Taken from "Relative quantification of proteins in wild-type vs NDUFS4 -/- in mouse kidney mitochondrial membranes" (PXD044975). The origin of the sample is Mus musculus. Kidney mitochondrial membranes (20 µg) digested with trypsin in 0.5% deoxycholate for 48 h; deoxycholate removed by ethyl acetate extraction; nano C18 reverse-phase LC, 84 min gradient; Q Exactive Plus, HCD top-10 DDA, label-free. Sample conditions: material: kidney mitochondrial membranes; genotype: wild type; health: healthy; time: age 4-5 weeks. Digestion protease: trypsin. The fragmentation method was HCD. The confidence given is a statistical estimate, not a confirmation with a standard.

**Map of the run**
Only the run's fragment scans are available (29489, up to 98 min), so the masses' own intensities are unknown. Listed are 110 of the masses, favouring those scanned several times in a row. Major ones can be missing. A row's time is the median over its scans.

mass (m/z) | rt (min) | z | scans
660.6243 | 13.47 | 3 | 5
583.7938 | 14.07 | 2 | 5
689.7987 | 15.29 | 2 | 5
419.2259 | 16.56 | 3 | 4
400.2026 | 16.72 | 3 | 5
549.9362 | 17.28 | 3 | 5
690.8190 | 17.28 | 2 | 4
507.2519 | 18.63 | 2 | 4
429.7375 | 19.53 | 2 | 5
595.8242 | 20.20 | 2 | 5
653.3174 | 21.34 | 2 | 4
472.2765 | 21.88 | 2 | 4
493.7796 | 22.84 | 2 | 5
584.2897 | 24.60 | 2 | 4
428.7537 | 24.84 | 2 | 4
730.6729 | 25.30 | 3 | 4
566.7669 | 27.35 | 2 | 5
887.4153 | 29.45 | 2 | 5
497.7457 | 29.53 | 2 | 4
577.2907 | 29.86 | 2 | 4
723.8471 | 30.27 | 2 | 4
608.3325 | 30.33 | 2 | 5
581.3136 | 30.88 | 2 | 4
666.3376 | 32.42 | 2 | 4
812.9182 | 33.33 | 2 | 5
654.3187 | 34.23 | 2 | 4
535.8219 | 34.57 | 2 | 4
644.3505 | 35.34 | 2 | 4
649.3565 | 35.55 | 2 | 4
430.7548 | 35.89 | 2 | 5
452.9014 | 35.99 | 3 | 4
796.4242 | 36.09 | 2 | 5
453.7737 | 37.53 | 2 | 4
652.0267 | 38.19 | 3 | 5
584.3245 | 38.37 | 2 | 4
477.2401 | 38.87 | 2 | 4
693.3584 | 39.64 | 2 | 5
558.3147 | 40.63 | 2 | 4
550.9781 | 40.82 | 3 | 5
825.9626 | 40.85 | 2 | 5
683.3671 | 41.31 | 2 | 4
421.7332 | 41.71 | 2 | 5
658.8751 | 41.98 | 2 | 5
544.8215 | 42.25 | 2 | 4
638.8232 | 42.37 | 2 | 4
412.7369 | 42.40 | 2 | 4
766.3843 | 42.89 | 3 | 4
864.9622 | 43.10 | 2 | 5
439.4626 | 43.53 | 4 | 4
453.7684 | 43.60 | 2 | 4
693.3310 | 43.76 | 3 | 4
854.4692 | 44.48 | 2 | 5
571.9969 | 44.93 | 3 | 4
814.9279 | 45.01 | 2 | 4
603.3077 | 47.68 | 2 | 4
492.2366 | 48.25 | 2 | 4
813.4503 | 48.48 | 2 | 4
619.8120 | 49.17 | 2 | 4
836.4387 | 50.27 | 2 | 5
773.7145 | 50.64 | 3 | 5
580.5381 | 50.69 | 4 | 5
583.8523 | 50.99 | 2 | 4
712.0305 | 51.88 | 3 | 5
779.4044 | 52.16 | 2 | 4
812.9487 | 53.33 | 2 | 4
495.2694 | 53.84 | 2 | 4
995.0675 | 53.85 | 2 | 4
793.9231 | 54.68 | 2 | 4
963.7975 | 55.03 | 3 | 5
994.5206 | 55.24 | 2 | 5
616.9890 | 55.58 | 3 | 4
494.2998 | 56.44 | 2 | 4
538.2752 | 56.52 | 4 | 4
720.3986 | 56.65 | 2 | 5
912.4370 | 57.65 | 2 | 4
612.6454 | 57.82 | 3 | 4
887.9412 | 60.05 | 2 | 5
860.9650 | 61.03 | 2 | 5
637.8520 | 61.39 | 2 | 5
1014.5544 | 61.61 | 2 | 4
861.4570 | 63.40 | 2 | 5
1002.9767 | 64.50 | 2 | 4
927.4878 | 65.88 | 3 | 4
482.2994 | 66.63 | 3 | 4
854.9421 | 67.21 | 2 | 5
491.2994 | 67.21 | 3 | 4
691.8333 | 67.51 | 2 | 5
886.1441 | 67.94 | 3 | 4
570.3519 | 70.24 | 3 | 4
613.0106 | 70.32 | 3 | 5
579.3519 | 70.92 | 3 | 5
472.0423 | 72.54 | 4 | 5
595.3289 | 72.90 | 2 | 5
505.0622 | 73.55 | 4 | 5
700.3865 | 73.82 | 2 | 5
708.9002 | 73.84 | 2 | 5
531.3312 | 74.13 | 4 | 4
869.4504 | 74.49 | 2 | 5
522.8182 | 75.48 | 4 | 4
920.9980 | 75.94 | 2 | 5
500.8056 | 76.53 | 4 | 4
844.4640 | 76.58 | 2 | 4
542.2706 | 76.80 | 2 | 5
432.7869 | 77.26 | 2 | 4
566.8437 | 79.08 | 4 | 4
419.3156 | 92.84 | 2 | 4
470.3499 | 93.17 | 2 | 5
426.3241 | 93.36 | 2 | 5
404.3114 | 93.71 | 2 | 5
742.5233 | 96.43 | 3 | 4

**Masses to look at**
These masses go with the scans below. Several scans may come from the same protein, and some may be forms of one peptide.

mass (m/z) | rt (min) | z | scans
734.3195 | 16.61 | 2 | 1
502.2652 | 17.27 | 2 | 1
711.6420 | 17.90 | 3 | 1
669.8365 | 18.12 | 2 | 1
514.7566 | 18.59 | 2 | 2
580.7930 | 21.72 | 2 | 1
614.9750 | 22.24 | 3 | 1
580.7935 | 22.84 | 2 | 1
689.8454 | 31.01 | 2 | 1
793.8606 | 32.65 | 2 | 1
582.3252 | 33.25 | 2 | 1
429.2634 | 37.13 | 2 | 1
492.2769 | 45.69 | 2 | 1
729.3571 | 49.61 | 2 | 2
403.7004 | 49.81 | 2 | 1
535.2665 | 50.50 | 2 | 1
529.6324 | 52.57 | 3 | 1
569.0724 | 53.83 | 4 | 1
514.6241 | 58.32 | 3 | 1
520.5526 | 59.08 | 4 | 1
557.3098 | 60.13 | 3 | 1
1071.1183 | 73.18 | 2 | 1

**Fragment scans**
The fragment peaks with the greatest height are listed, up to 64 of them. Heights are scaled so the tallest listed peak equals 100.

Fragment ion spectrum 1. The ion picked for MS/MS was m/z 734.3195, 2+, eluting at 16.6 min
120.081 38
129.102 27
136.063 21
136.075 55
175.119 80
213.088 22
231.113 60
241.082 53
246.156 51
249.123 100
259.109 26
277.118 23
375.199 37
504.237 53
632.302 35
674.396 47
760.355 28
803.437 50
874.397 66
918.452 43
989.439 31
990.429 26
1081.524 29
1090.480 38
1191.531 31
Ions assigned: {"175.119": "y1", "246.156": "y2", "375.199": "y3", "504.237": "y4", "632.302": "y5", "760.355": "y6", "874.397": "y7", "989.439": "y8", "1090.480": "y9", "1191.531": "y10", "277.118": "b2", "259.109": "b2-18", "249.123": "a2", "120.081": "imm(F)"}
Sequence: EFTTDNQQEEAR
Certainty: 99%

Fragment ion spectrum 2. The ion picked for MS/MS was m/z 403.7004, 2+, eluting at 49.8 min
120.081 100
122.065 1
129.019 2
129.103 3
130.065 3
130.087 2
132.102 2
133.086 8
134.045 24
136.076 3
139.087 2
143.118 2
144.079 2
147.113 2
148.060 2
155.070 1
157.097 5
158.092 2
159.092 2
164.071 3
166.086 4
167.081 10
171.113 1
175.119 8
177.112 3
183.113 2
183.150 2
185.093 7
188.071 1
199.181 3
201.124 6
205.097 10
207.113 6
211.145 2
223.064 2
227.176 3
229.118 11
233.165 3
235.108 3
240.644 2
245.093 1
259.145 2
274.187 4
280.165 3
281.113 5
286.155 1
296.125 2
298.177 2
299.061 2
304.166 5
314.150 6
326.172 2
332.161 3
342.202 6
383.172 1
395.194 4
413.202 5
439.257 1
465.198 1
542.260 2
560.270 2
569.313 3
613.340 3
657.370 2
Ions assigned: {"134.045": "y1", "281.113": "y2", "465.198": "y4", "229.118": "b2", "342.202": "b3", "439.257": "b4", "560.270": "y5-18", "201.124": "a2", "157.097": "int. PS-28", "167.081": "int. PS-18", "183.150": "int. IP-28", "185.093": "int. PS", "207.113": "int. SF-28", "211.145": "int. IP", "235.108": "int. SF", "280.165": "int. IPS-18", "298.177": "int. IPS", "314.150": "int. PSF-18", "326.172": "int. DIP", "332.161": "int. PSF", "413.202": "int. DIPS", "120.081": "imm(F)"}
Sequence: IDIPSFD
Certainty: 90%

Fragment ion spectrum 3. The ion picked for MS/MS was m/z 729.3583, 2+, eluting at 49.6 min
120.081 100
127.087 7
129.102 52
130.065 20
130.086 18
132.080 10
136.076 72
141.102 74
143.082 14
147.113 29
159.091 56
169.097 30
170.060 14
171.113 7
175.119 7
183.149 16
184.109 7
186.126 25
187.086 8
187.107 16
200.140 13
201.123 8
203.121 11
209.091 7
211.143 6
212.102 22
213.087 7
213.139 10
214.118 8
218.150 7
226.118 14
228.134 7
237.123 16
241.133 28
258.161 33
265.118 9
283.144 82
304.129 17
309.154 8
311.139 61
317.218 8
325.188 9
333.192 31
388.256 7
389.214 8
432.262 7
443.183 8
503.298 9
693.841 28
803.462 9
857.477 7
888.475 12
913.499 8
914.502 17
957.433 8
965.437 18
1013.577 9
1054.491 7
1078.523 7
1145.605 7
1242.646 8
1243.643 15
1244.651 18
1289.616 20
Ions assigned: {"147.113": "y1", "333.192": "y2", "432.262": "y3", "503.298": "y4", "965.437": "y8", "1078.523": "y9", "1289.616": "y11", "693.841": "y12^2", "169.097": "b2", "129.102": "y1-18", "130.086": "y1-17", "141.102": "a2", "309.154": "int. PPN", "325.188": "int. PNI", "159.091": "imm(W)"}
Sequence: APPNISDMEAVWK
Certainty: 99%

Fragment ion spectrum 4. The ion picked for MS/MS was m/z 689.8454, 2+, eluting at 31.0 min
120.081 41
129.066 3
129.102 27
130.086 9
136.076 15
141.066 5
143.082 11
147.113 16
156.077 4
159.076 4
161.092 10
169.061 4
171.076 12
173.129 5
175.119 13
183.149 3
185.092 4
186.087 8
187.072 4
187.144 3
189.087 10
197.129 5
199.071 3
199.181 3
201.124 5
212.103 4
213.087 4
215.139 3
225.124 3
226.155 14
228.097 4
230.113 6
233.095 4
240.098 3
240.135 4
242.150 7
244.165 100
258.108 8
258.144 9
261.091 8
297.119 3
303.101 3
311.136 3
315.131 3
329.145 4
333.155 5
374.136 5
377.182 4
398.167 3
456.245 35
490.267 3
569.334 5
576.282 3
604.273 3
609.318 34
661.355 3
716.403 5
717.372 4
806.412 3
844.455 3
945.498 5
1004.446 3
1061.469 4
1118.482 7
Ions assigned: {"147.113": "y1", "244.165": "y2", "456.245": "y4", "569.334": "y5", "716.403": "y6", "844.455": "y7", "945.498": "y8", "189.087": "b2", "129.102": "y1-18", "130.086": "y1-17", "226.155": "y2-18", "171.076": "b2-18", "258.108": "b3-18", "315.131": "b4-18", "161.092": "a2", "141.066": "int. GT-18", "159.076": "int. GT", "185.092": "int. PD-28", "212.103": "int. TQ-18", "213.087": "int. PD", "230.113": "int. TQ", "377.182": "int. TQF", "490.267": "int. TQFI", "120.081": "imm(F)"}
Sequence: STSGTTQFIPDPK
Certainty: 99%

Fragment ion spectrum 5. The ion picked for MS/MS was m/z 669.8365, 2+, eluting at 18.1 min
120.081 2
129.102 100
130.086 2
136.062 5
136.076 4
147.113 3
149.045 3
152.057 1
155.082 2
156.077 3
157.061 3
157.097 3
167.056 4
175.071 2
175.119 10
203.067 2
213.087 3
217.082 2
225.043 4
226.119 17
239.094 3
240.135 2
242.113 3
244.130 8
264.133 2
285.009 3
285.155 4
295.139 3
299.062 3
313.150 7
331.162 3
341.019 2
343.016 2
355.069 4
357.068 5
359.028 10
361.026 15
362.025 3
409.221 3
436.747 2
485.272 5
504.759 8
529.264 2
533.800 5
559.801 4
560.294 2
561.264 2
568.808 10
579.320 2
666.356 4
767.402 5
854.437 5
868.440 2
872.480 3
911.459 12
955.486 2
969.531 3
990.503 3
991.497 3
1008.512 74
Ions assigned: {"175.119": "y1", "409.221": "y3", "579.320": "y5", "666.356": "y6", "767.402": "y7", "854.437": "y8", "911.459": "y9", "1008.512": "y10", "504.759": "y10^2", "568.808": "y11^2", "203.067": "b2", "331.162": "b3", "990.503": "y10-18", "991.497": "y10-17", "559.801": "y11-18^2", "560.294": "y11-17^2", "313.150": "b3-18", "175.071": "a2", "242.113": "int. PGS", "120.081": "imm(F)"}
Sequence: SDKPGSTSAVSFR
Certainty: 99%

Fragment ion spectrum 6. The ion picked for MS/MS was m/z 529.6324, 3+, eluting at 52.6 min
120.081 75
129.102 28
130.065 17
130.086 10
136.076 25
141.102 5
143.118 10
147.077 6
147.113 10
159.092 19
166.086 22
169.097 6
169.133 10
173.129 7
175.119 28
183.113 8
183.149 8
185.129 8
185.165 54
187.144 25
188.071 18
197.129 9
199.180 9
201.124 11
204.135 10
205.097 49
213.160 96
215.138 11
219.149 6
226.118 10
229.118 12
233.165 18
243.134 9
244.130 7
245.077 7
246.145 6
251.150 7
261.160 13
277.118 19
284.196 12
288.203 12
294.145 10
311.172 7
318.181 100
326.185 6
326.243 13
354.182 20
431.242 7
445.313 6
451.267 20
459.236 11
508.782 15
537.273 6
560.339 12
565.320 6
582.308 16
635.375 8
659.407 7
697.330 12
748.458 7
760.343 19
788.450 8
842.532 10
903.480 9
Ions assigned: {"147.113": "y1", "204.135": "y2", "445.313": "y4", "560.339": "y5", "659.407": "y6", "788.450": "y7", "903.480": "y8", "508.782": "y9^2", "565.320": "y10^2", "311.172": "b3", "129.102": "y1-18", "130.086": "y1-17", "294.145": "b3-17", "120.081": "imm(F)"}
Sequence: NPVFLLDEVDKLGK
Certainty: 99%

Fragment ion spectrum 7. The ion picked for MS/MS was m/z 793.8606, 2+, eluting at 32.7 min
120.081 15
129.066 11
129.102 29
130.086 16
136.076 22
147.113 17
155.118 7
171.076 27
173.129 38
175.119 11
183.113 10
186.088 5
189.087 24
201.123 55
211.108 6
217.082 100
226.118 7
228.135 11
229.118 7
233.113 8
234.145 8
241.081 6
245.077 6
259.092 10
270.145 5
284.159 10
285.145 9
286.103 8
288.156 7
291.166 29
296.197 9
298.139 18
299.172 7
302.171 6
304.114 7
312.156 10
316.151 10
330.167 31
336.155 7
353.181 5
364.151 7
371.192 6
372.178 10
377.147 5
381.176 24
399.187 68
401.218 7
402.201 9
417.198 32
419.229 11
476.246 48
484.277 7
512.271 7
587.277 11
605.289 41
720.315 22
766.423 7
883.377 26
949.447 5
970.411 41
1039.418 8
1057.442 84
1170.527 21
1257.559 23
Ions assigned: {"147.113": "y1", "234.145": "y2", "291.166": "y3", "419.229": "y4", "476.246": "y5", "605.289": "y6", "720.315": "y7", "883.377": "y8", "970.411": "y9", "1057.442": "y10", "1170.527": "y11", "1257.559": "y12", "217.082": "b2", "330.167": "b3", "417.198": "b4", "129.102": "y1-18", "130.086": "y1-17", "401.218": "y4-18", "402.201": "y4-17", "587.277": "y6-18", "312.156": "b3-18", "399.187": "b4-18", "512.271": "b5-18", "189.087": "a2", "302.171": "a3", "173.129": "int. LS-28", "183.113": "int. LS-18", "186.088": "int. GQ", "201.123": "int. LS", "229.118": "int. DL", "245.077": "int. DE", "270.145": "int. SLS-18", "288.156": "int. SLS", "298.139": "int. DLS-18", "316.151": "int. DLS", "136.076": "imm(Y)"}
Sequence: TDLSLSSYDEGQGSK
Certainty: 99%

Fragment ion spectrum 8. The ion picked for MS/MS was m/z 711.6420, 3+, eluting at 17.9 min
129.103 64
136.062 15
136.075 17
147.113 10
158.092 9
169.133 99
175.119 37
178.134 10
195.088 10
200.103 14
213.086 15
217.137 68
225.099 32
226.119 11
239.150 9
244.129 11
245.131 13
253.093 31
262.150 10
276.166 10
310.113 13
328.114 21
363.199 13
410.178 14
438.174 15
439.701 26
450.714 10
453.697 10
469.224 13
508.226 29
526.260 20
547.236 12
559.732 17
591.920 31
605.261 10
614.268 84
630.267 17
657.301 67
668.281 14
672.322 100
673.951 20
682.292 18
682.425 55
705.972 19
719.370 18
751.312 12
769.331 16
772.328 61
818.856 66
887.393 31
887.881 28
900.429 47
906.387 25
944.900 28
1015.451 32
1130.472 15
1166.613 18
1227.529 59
Ions assigned: {"175.119": "y1", "276.166": "y2", "363.199": "y3", "526.260": "y4", "657.301": "y5", "772.328": "y6", "900.429": "y7", "450.714": "y7^2", "1015.451": "y8", "508.226": "y8^2", "1130.472": "y9", "1227.529": "y10", "614.268": "y10^2", "818.856": "y14^2", "591.920": "y15^3", "944.900": "y16^2", "630.267": "y16^3", "673.951": "y17^3", "245.131": "b2", "682.292": "b6", "769.331": "b7", "906.387": "b8", "453.697": "b8^2", "559.732": "b10^2", "158.092": "y1-17", "605.261": "y10-18^2", "751.312": "b7-18", "217.137": "a2", "705.972": "precursor-17^3", "195.088": "int. HG", "213.086": "int. PD", "225.099": "int. SH", "244.129": "int. DK", "253.093": "int. DH", "310.113": "int. DHG", "328.114": "int. PDD", "410.178": "int. HGQS", "438.174": "int. DHGQ", "136.075": "imm(Y)"}
Sequence: LMDHGQSHPDDKDMYSTR
Certainty: 99%

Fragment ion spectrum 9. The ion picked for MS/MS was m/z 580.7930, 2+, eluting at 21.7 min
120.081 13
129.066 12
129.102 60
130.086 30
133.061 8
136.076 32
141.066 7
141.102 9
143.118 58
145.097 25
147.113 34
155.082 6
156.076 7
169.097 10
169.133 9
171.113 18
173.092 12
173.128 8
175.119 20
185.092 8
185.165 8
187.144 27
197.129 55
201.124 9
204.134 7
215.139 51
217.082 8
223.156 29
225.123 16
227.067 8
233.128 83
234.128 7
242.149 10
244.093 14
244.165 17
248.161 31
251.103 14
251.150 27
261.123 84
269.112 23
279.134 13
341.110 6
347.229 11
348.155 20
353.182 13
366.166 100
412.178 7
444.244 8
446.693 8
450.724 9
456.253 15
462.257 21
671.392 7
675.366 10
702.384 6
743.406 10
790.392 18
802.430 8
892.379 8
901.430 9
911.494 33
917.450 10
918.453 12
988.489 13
Ions assigned: {"147.113": "y1", "248.161": "y2", "347.229": "y3", "462.257": "y4", "675.366": "y6", "790.392": "y7", "918.453": "y8", "129.102": "y1-18", "130.086": "y1-17", "444.244": "y4-18", "901.430": "y8-17", "450.724": "y8-18^2", "225.123": "b2-18", "353.182": "b3-18", "215.139": "a2"}
Sequence: ELQDNVDVTK
Certainty: 99%

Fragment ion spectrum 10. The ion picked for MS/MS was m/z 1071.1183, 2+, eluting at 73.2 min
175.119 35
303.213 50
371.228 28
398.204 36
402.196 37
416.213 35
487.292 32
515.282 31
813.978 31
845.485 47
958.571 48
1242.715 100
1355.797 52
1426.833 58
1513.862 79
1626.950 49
Ions assigned: {"175.119": "y1", "303.213": "y2", "845.485": "y7", "958.571": "y8", "1242.715": "y11", "1355.797": "y12", "1426.833": "y13", "1513.862": "y14", "1626.950": "y15", "813.978": "y15^2", "402.196": "b5", "515.282": "b6", "371.228": "int. IEK"}
Sequence: AVSSGILSALGNLLAQTIEKR
Certainty: 99%

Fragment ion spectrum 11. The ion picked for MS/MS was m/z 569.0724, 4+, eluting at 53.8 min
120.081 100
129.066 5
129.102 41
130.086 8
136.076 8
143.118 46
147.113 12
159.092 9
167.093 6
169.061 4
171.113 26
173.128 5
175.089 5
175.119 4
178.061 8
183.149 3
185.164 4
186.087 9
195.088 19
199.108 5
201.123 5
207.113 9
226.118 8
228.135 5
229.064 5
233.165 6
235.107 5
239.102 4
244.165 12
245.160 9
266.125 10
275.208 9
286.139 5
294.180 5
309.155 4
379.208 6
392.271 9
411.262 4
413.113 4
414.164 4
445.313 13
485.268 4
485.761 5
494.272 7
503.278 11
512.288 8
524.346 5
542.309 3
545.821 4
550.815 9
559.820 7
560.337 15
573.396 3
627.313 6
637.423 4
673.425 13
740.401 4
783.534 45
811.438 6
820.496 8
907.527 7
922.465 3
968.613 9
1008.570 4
Ions assigned: {"147.113": "y1", "275.208": "y2", "445.313": "y4", "560.337": "y5", "673.425": "y6", "820.496": "y7", "907.527": "y8", "1008.570": "y9", "195.088": "b2", "266.125": "b3", "379.208": "b4", "503.278": "b10^2", "559.820": "b11^2", "485.268": "b14^3", "129.102": "y1-18", "130.086": "y1-17", "494.272": "b10-18^2", "550.815": "b11-18^2", "167.093": "a2", "143.118": "int. GL-28", "171.113": "int. GL", "173.128": "int. SI-28", "201.123": "int. SI", "207.113": "int. SF-28", "226.118": "int. PQ", "228.135": "int. QV", "235.107": "int. SF", "286.139": "int. LDG", "120.081": "imm(F)"}
Sequence: GHALKPQVSSIFTSFLDGLKK
Certainty: 99%

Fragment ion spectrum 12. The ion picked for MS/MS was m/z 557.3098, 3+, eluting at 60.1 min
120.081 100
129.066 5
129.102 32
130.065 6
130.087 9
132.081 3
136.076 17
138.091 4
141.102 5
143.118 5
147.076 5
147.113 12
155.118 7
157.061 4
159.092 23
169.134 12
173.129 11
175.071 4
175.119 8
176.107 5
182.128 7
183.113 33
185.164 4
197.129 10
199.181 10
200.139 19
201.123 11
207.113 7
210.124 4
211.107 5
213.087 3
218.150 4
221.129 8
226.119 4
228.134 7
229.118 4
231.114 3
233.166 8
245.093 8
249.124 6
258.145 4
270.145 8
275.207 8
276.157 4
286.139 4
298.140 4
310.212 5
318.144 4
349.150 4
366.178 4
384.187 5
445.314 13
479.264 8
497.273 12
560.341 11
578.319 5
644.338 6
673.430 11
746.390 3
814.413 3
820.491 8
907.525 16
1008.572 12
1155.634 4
Compared with scan 11, the neutral mass is about 603.35 Da lighter. Shared peaks include that scan's y1, y2, y4, y5, y6, y7, y8 and y9.
Ions assigned: {"147.113": "y1", "275.207": "y2", "445.314": "y4", "560.341": "y5", "673.430": "y6", "820.491": "y7", "907.525": "y8", "1008.572": "y9", "1155.634": "y10", "578.319": "y10^2", "228.134": "b2", "129.102": "y1-18", "130.087": "y1-17", "210.124": "b2-18", "211.107": "b2-17", "298.140": "b3-17", "384.187": "b4-18", "497.273": "b5-18", "644.338": "b6-18", "200.139": "a2", "147.076": "int. SS-28", "157.061": "int. SS-18", "173.129": "int. SI-28", "175.071": "int. SS", "183.113": "int. SI-18", "201.123": "int. SI", "221.129": "int. FT-28", "229.118": "int. LD", "231.114": "int. FT-18", "249.124": "int. FT", "286.139": "int. LDG", "120.081": "imm(F)"}
Sequence: QVSSIFTSFLDGLKK
Certainty: 99%

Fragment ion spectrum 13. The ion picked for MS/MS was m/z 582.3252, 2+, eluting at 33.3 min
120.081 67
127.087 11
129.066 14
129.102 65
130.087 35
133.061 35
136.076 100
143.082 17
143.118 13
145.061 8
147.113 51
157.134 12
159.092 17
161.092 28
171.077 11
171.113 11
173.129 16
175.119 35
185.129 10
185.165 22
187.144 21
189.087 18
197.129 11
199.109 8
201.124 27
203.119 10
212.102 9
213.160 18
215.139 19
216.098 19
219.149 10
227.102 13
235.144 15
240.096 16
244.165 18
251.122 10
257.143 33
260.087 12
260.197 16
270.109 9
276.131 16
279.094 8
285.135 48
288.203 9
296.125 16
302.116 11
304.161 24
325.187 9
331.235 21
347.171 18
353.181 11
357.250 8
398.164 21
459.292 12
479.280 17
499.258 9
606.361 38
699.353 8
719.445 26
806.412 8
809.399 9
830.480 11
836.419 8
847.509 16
Ions assigned: {"147.113": "y1", "260.197": "y2", "331.235": "y3", "459.292": "y4", "606.361": "y5", "719.445": "y6", "847.509": "y7", "189.087": "b2", "129.102": "y1-18", "130.087": "y1-17", "830.480": "y7-17", "171.077": "b2-18", "161.092": "a2", "347.171": "int. FQA", "120.081": "imm(F)"}
Sequence: TSQQIFQAIK
Certainty: 99%

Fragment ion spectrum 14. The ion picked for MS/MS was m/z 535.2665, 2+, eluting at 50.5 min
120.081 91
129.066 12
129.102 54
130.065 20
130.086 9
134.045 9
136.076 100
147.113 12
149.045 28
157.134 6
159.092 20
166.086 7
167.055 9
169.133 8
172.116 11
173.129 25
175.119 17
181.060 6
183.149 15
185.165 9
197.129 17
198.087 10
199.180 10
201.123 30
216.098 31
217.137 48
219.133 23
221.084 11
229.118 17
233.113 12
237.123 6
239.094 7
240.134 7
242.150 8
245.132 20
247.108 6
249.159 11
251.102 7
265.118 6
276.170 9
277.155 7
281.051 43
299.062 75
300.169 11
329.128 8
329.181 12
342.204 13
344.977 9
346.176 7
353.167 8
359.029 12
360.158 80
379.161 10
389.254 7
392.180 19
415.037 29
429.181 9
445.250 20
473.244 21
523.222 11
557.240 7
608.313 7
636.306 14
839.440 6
Ions assigned: {"219.133": "y2", "245.132": "b2", "360.158": "b3", "473.244": "b4", "636.306": "b5", "201.123": "y2-18", "329.181": "y3-18", "217.137": "a2", "445.250": "a4", "608.313": "a5", "342.204": "int. LDL", "379.161": "int. YSQ", "392.180": "int. DLY", "136.076": "imm(Y)"}
Sequence: MLDLYSQIS
Certainty: 98%

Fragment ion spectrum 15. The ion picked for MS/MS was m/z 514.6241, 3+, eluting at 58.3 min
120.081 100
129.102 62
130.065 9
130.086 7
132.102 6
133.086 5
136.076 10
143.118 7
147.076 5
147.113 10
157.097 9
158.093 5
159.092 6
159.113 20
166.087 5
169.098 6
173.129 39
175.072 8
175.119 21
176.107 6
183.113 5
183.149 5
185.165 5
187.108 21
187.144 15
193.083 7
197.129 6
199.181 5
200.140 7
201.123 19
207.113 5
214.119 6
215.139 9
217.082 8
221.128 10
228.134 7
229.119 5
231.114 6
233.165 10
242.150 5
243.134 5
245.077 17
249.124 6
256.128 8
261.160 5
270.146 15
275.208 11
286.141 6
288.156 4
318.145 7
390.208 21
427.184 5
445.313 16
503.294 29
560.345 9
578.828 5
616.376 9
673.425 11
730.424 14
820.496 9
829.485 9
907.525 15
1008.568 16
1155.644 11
Compared with scan 12, the neutral mass is about 128.06 Da lighter. Recurring here: scan 12's y2, y4, y5, y6, y7, y8, y9 and y10.
Ions assigned: {"147.113": "y1", "275.208": "y2", "445.313": "y4", "560.345": "y5", "673.425": "y6", "820.496": "y7", "907.525": "y8", "1008.568": "y9", "1155.644": "y10", "187.108": "b2", "129.102": "y1-18", "130.086": "y1-17", "169.098": "b2-18", "256.128": "b3-18", "159.113": "a2", "270.146": "int. SSI-18", "286.141": "int. LDG", "288.156": "int. SSI", "120.081": "imm(F)"}
Sequence: VSSIFTSFLDGLKK
Certainty: 99%

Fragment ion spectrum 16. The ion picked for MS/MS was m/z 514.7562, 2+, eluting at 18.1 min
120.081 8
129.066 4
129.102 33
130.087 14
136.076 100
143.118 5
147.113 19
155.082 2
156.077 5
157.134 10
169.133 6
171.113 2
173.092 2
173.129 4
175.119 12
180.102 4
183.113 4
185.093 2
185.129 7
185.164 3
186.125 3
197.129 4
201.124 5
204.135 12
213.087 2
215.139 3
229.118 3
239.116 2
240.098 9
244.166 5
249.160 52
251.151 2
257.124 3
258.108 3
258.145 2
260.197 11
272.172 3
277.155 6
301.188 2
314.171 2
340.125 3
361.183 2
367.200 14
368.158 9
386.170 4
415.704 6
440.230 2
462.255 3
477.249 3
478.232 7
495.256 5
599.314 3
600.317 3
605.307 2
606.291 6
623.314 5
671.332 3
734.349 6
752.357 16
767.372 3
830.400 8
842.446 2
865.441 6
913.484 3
Ions assigned: {"147.113": "y1", "204.135": "y2", "367.200": "y3", "495.256": "y4", "623.314": "y5", "752.357": "y6", "865.441": "y7", "277.155": "b2", "129.102": "y1-18", "130.087": "y1-17", "186.125": "y2-18", "477.249": "y4-18", "478.232": "y4-17", "606.291": "y5-17", "734.349": "y6-18", "249.160": "a2", "240.098": "int. EQ-18", "257.124": "int. QQ", "258.108": "int. EQ", "368.158": "int. EQQ-18", "386.170": "int. EQQ", "136.076": "imm(Y)"}
Sequence: YLEQQYGK
Certainty: 99%

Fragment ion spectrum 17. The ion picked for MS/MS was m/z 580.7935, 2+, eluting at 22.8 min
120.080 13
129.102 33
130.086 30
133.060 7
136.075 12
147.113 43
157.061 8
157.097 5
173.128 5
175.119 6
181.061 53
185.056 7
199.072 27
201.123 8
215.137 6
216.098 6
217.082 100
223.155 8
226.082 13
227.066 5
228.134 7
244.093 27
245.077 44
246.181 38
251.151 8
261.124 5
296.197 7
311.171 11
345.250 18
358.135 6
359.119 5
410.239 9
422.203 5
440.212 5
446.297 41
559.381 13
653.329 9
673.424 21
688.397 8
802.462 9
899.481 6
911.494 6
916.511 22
Ions assigned: {"147.113": "y1", "246.181": "y2", "345.250": "y3", "446.297": "y4", "559.381": "y5", "673.424": "y6", "802.462": "y7", "916.511": "y8", "245.077": "b2", "359.119": "b3", "129.102": "y1-18", "130.086": "y1-17", "899.481": "y8-17", "227.066": "b2-18", "217.082": "a2", "173.128": "int. TV-28", "201.123": "int. TV", "215.137": "int. IT", "216.098": "int. EN-28", "226.082": "int. EN-18", "228.134": "int. NI", "244.093": "int. EN", "358.135": "int. NEN"}
Sequence: DENENITVVK
Certainty: 99%

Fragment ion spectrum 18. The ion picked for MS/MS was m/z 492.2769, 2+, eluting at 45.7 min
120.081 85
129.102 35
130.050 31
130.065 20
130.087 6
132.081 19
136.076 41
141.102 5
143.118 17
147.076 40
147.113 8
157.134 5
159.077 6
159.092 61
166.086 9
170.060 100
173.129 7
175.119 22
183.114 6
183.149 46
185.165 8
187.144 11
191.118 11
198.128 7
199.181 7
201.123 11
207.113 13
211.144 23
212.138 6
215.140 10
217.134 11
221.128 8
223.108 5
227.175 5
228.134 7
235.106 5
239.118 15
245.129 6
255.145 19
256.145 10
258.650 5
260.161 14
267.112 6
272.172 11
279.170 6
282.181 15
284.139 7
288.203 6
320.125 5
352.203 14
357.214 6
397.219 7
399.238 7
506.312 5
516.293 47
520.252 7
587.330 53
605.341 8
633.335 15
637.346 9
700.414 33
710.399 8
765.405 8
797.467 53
Ions assigned: {"175.119": "y1", "272.172": "y2", "516.293": "y4", "258.650": "y4^2", "587.330": "y5", "700.414": "y6", "797.467": "y7", "399.238": "y7^2", "284.139": "b2", "255.145": "y2-17", "256.145": "a2", "282.181": "int. PIA", "120.081": "imm(F)", "159.092": "imm(W)"}
Sequence: WPIAPFPR
Certainty: 99%

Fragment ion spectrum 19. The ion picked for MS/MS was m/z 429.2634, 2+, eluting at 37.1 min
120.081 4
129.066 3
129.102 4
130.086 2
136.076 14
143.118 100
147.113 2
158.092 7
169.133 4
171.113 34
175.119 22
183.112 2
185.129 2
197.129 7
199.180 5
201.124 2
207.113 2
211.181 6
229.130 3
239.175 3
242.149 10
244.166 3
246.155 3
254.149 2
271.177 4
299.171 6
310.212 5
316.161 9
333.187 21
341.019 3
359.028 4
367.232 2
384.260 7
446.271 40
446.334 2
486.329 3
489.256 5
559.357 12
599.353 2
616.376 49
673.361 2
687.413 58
Ions assigned: {"175.119": "y1", "246.155": "y2", "333.187": "y3", "446.271": "y4", "559.357": "y5", "616.376": "y6", "687.413": "y7", "171.113": "b2", "242.149": "b3", "299.171": "b4", "158.092": "y1-17", "229.130": "y2-17", "316.161": "y3-17", "271.177": "y5-18^2", "599.353": "y6-17", "143.118": "a2", "129.066": "int. AG", "183.112": "int. LS-18", "185.129": "int. LA", "201.124": "int. LS"}
Sequence: GLAGLLSAR
Certainty: 99%

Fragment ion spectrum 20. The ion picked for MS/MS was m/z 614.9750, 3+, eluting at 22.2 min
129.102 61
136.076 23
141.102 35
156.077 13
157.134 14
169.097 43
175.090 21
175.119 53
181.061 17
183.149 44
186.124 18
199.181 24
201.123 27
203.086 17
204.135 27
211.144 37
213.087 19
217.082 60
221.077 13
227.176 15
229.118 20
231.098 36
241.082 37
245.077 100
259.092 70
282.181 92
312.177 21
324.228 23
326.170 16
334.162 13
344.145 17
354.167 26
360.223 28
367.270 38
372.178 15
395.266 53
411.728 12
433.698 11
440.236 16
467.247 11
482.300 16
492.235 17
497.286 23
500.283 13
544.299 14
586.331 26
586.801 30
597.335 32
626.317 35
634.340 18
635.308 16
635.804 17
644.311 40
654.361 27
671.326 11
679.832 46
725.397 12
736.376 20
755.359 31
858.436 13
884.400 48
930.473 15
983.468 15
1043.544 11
Ions assigned: {"204.135": "y2", "360.223": "y4", "497.286": "y5", "634.340": "y6", "858.436": "y8", "586.801": "y12^2", "644.311": "y13^2", "679.832": "y14^2", "736.376": "y15^2", "259.092": "b2", "372.178": "b3", "671.326": "b6", "129.102": "y1-18", "186.124": "y2-18", "635.308": "y13-18^2", "635.804": "y13-17^2", "241.082": "b2-18", "354.167": "b3-18", "467.247": "b4-18", "231.098": "a2"}
Sequence: EEILAN(deam)GGSLSHHHGVGK
Certainty: 99%

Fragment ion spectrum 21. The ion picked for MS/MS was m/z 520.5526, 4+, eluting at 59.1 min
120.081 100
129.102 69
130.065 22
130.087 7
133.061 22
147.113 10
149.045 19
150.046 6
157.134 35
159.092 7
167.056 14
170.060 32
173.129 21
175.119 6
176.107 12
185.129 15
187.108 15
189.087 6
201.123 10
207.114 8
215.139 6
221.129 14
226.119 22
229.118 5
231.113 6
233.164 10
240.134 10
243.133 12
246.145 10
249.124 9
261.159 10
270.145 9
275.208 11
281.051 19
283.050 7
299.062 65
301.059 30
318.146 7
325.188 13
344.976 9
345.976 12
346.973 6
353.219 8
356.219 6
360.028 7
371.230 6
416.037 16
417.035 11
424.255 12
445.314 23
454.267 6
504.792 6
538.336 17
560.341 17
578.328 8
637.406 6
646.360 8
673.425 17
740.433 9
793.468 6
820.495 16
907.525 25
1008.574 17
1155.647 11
Relative to scan 11, this peptide measures about 194.08 Da lighter. The peaks in common include scan 11's y1, y2, y4, y5, y6, y7, y8 and y9. Moved by the same mass: scan 11's b4 to 185.129 (b2 here).
Ions assigned: {"147.113": "y1", "275.208": "y2", "445.314": "y4", "560.341": "y5", "673.425": "y6", "820.495": "y7", "907.525": "y8", "454.267": "y8^2", "1008.574": "y9", "504.792": "y9^2", "1155.647": "y10", "578.328": "y10^2", "185.129": "b2", "538.336": "b5", "637.406": "b6", "129.102": "y1-18", "130.087": "y1-17", "261.159": "b5-17^2", "157.134": "a2", "325.188": "int. PQV", "120.081": "imm(F)"}
Sequence: ALKPQVSSIFTSFLDGLKK
Certainty: 99%

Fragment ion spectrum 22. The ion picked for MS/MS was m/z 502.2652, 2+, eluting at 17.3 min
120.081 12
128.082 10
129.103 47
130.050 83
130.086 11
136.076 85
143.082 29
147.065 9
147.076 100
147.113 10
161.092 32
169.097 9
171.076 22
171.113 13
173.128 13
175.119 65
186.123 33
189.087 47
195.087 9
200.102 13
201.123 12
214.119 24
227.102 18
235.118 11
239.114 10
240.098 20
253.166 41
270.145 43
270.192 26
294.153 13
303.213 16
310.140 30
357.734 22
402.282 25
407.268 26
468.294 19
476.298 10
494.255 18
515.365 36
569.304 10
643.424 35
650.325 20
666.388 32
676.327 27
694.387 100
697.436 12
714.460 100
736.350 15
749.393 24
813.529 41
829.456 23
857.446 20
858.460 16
Ions assigned: {"147.076": "y1", "310.140": "y2", "270.192": "b2", "468.294": "b4", "694.387": "b6", "857.446": "b7", "130.050": "y1-17", "253.166": "b2-17", "829.456": "a7", "136.076": "imm(Y)"}
Sequence: IRPTPEYQ
Certainty: 95%

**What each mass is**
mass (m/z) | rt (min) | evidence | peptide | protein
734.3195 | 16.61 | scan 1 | EFTTDNQQEEAR | Abat
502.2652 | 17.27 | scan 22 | IRPTPEYQ | Agps
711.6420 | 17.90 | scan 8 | LMDHGQSHPDDKDMYSTR | Apool
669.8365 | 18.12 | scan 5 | SDKPGSTSAVSFR | Vapa
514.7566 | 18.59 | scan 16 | YLEQQYGK | Slco1a1 (or a close relative)
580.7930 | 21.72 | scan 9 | ELQDNVDVTK | Slco1a1
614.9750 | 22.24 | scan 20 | EEILAN(deam)GGSLSHHHGVGK | Agps
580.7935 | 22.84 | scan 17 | DENENITVVK | Chchd3
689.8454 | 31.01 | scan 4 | STSGTTQFIPDPK | Apool
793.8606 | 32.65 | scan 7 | TDLSLSSYDEGQGSK | Higd1a
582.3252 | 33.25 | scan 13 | TSQQIFQAIK | Apool
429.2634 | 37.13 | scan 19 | GLAGLLSAR | Apool
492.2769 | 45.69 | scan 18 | WPIAPFPR | Abat
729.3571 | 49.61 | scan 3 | APPNISDMEAVWK | Vapa
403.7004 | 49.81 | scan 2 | IDIPSFD | Abat
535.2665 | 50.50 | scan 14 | MLDLYSQIS | Abat
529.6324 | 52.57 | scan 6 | NPVFLLDEVDKLGK | Lonp2
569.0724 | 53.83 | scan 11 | GHALKPQVSSIFTSFLDGLKK | Agps
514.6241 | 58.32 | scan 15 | VSSIFTSFLDGLKK | Agps
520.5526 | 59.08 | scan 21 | ALKPQVSSIFTSFLDGLKK | Agps
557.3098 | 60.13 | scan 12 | QVSSIFTSFLDGLKK | Agps
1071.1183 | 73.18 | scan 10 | AVSSGILSALGNLLAQTIEKR | Pxmp2

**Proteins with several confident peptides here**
- Scans 1, 2, 14 and 18: 4 peptides of 4-aminobutyrate aminotransferase, mitochondrial (Abat, P61922). These scans cover residues 93-101, 236-250 and 257-268 of its 500 residues.
- Scans 3 and 5: 2 peptides of Vesicle-associated membrane protein-associated protein A (Vapa, Q9WV55). These scans cover residues 102-114 and 209-221 of its 249 residues.
- Scans 4, 8, 13 and 19: 4 peptides of MICOS complex subunit Mic27 (Apool, Q78IK4). These scans cover residues 122-130, 171-180 and 234-264 of its 265 residues.
- Scans 9 and 16: 2 peptides of Solute carrier organic anion transporter family member 1A1 (Slco1a1, Q9QXZ6). These scans cover residues 274-283 and 342-349 of its 670 residues. 1 of the peptides could also come from a close relative.
- Scans 11, 12, 15, 20, 21 and 22: 6 peptides of Alkyldihydroxyacetonephosphate synthase, peroxisomal (Agps, Q8C0I1). These scans cover residues 368-375, 416-436 and 591-608 of its 645 residues.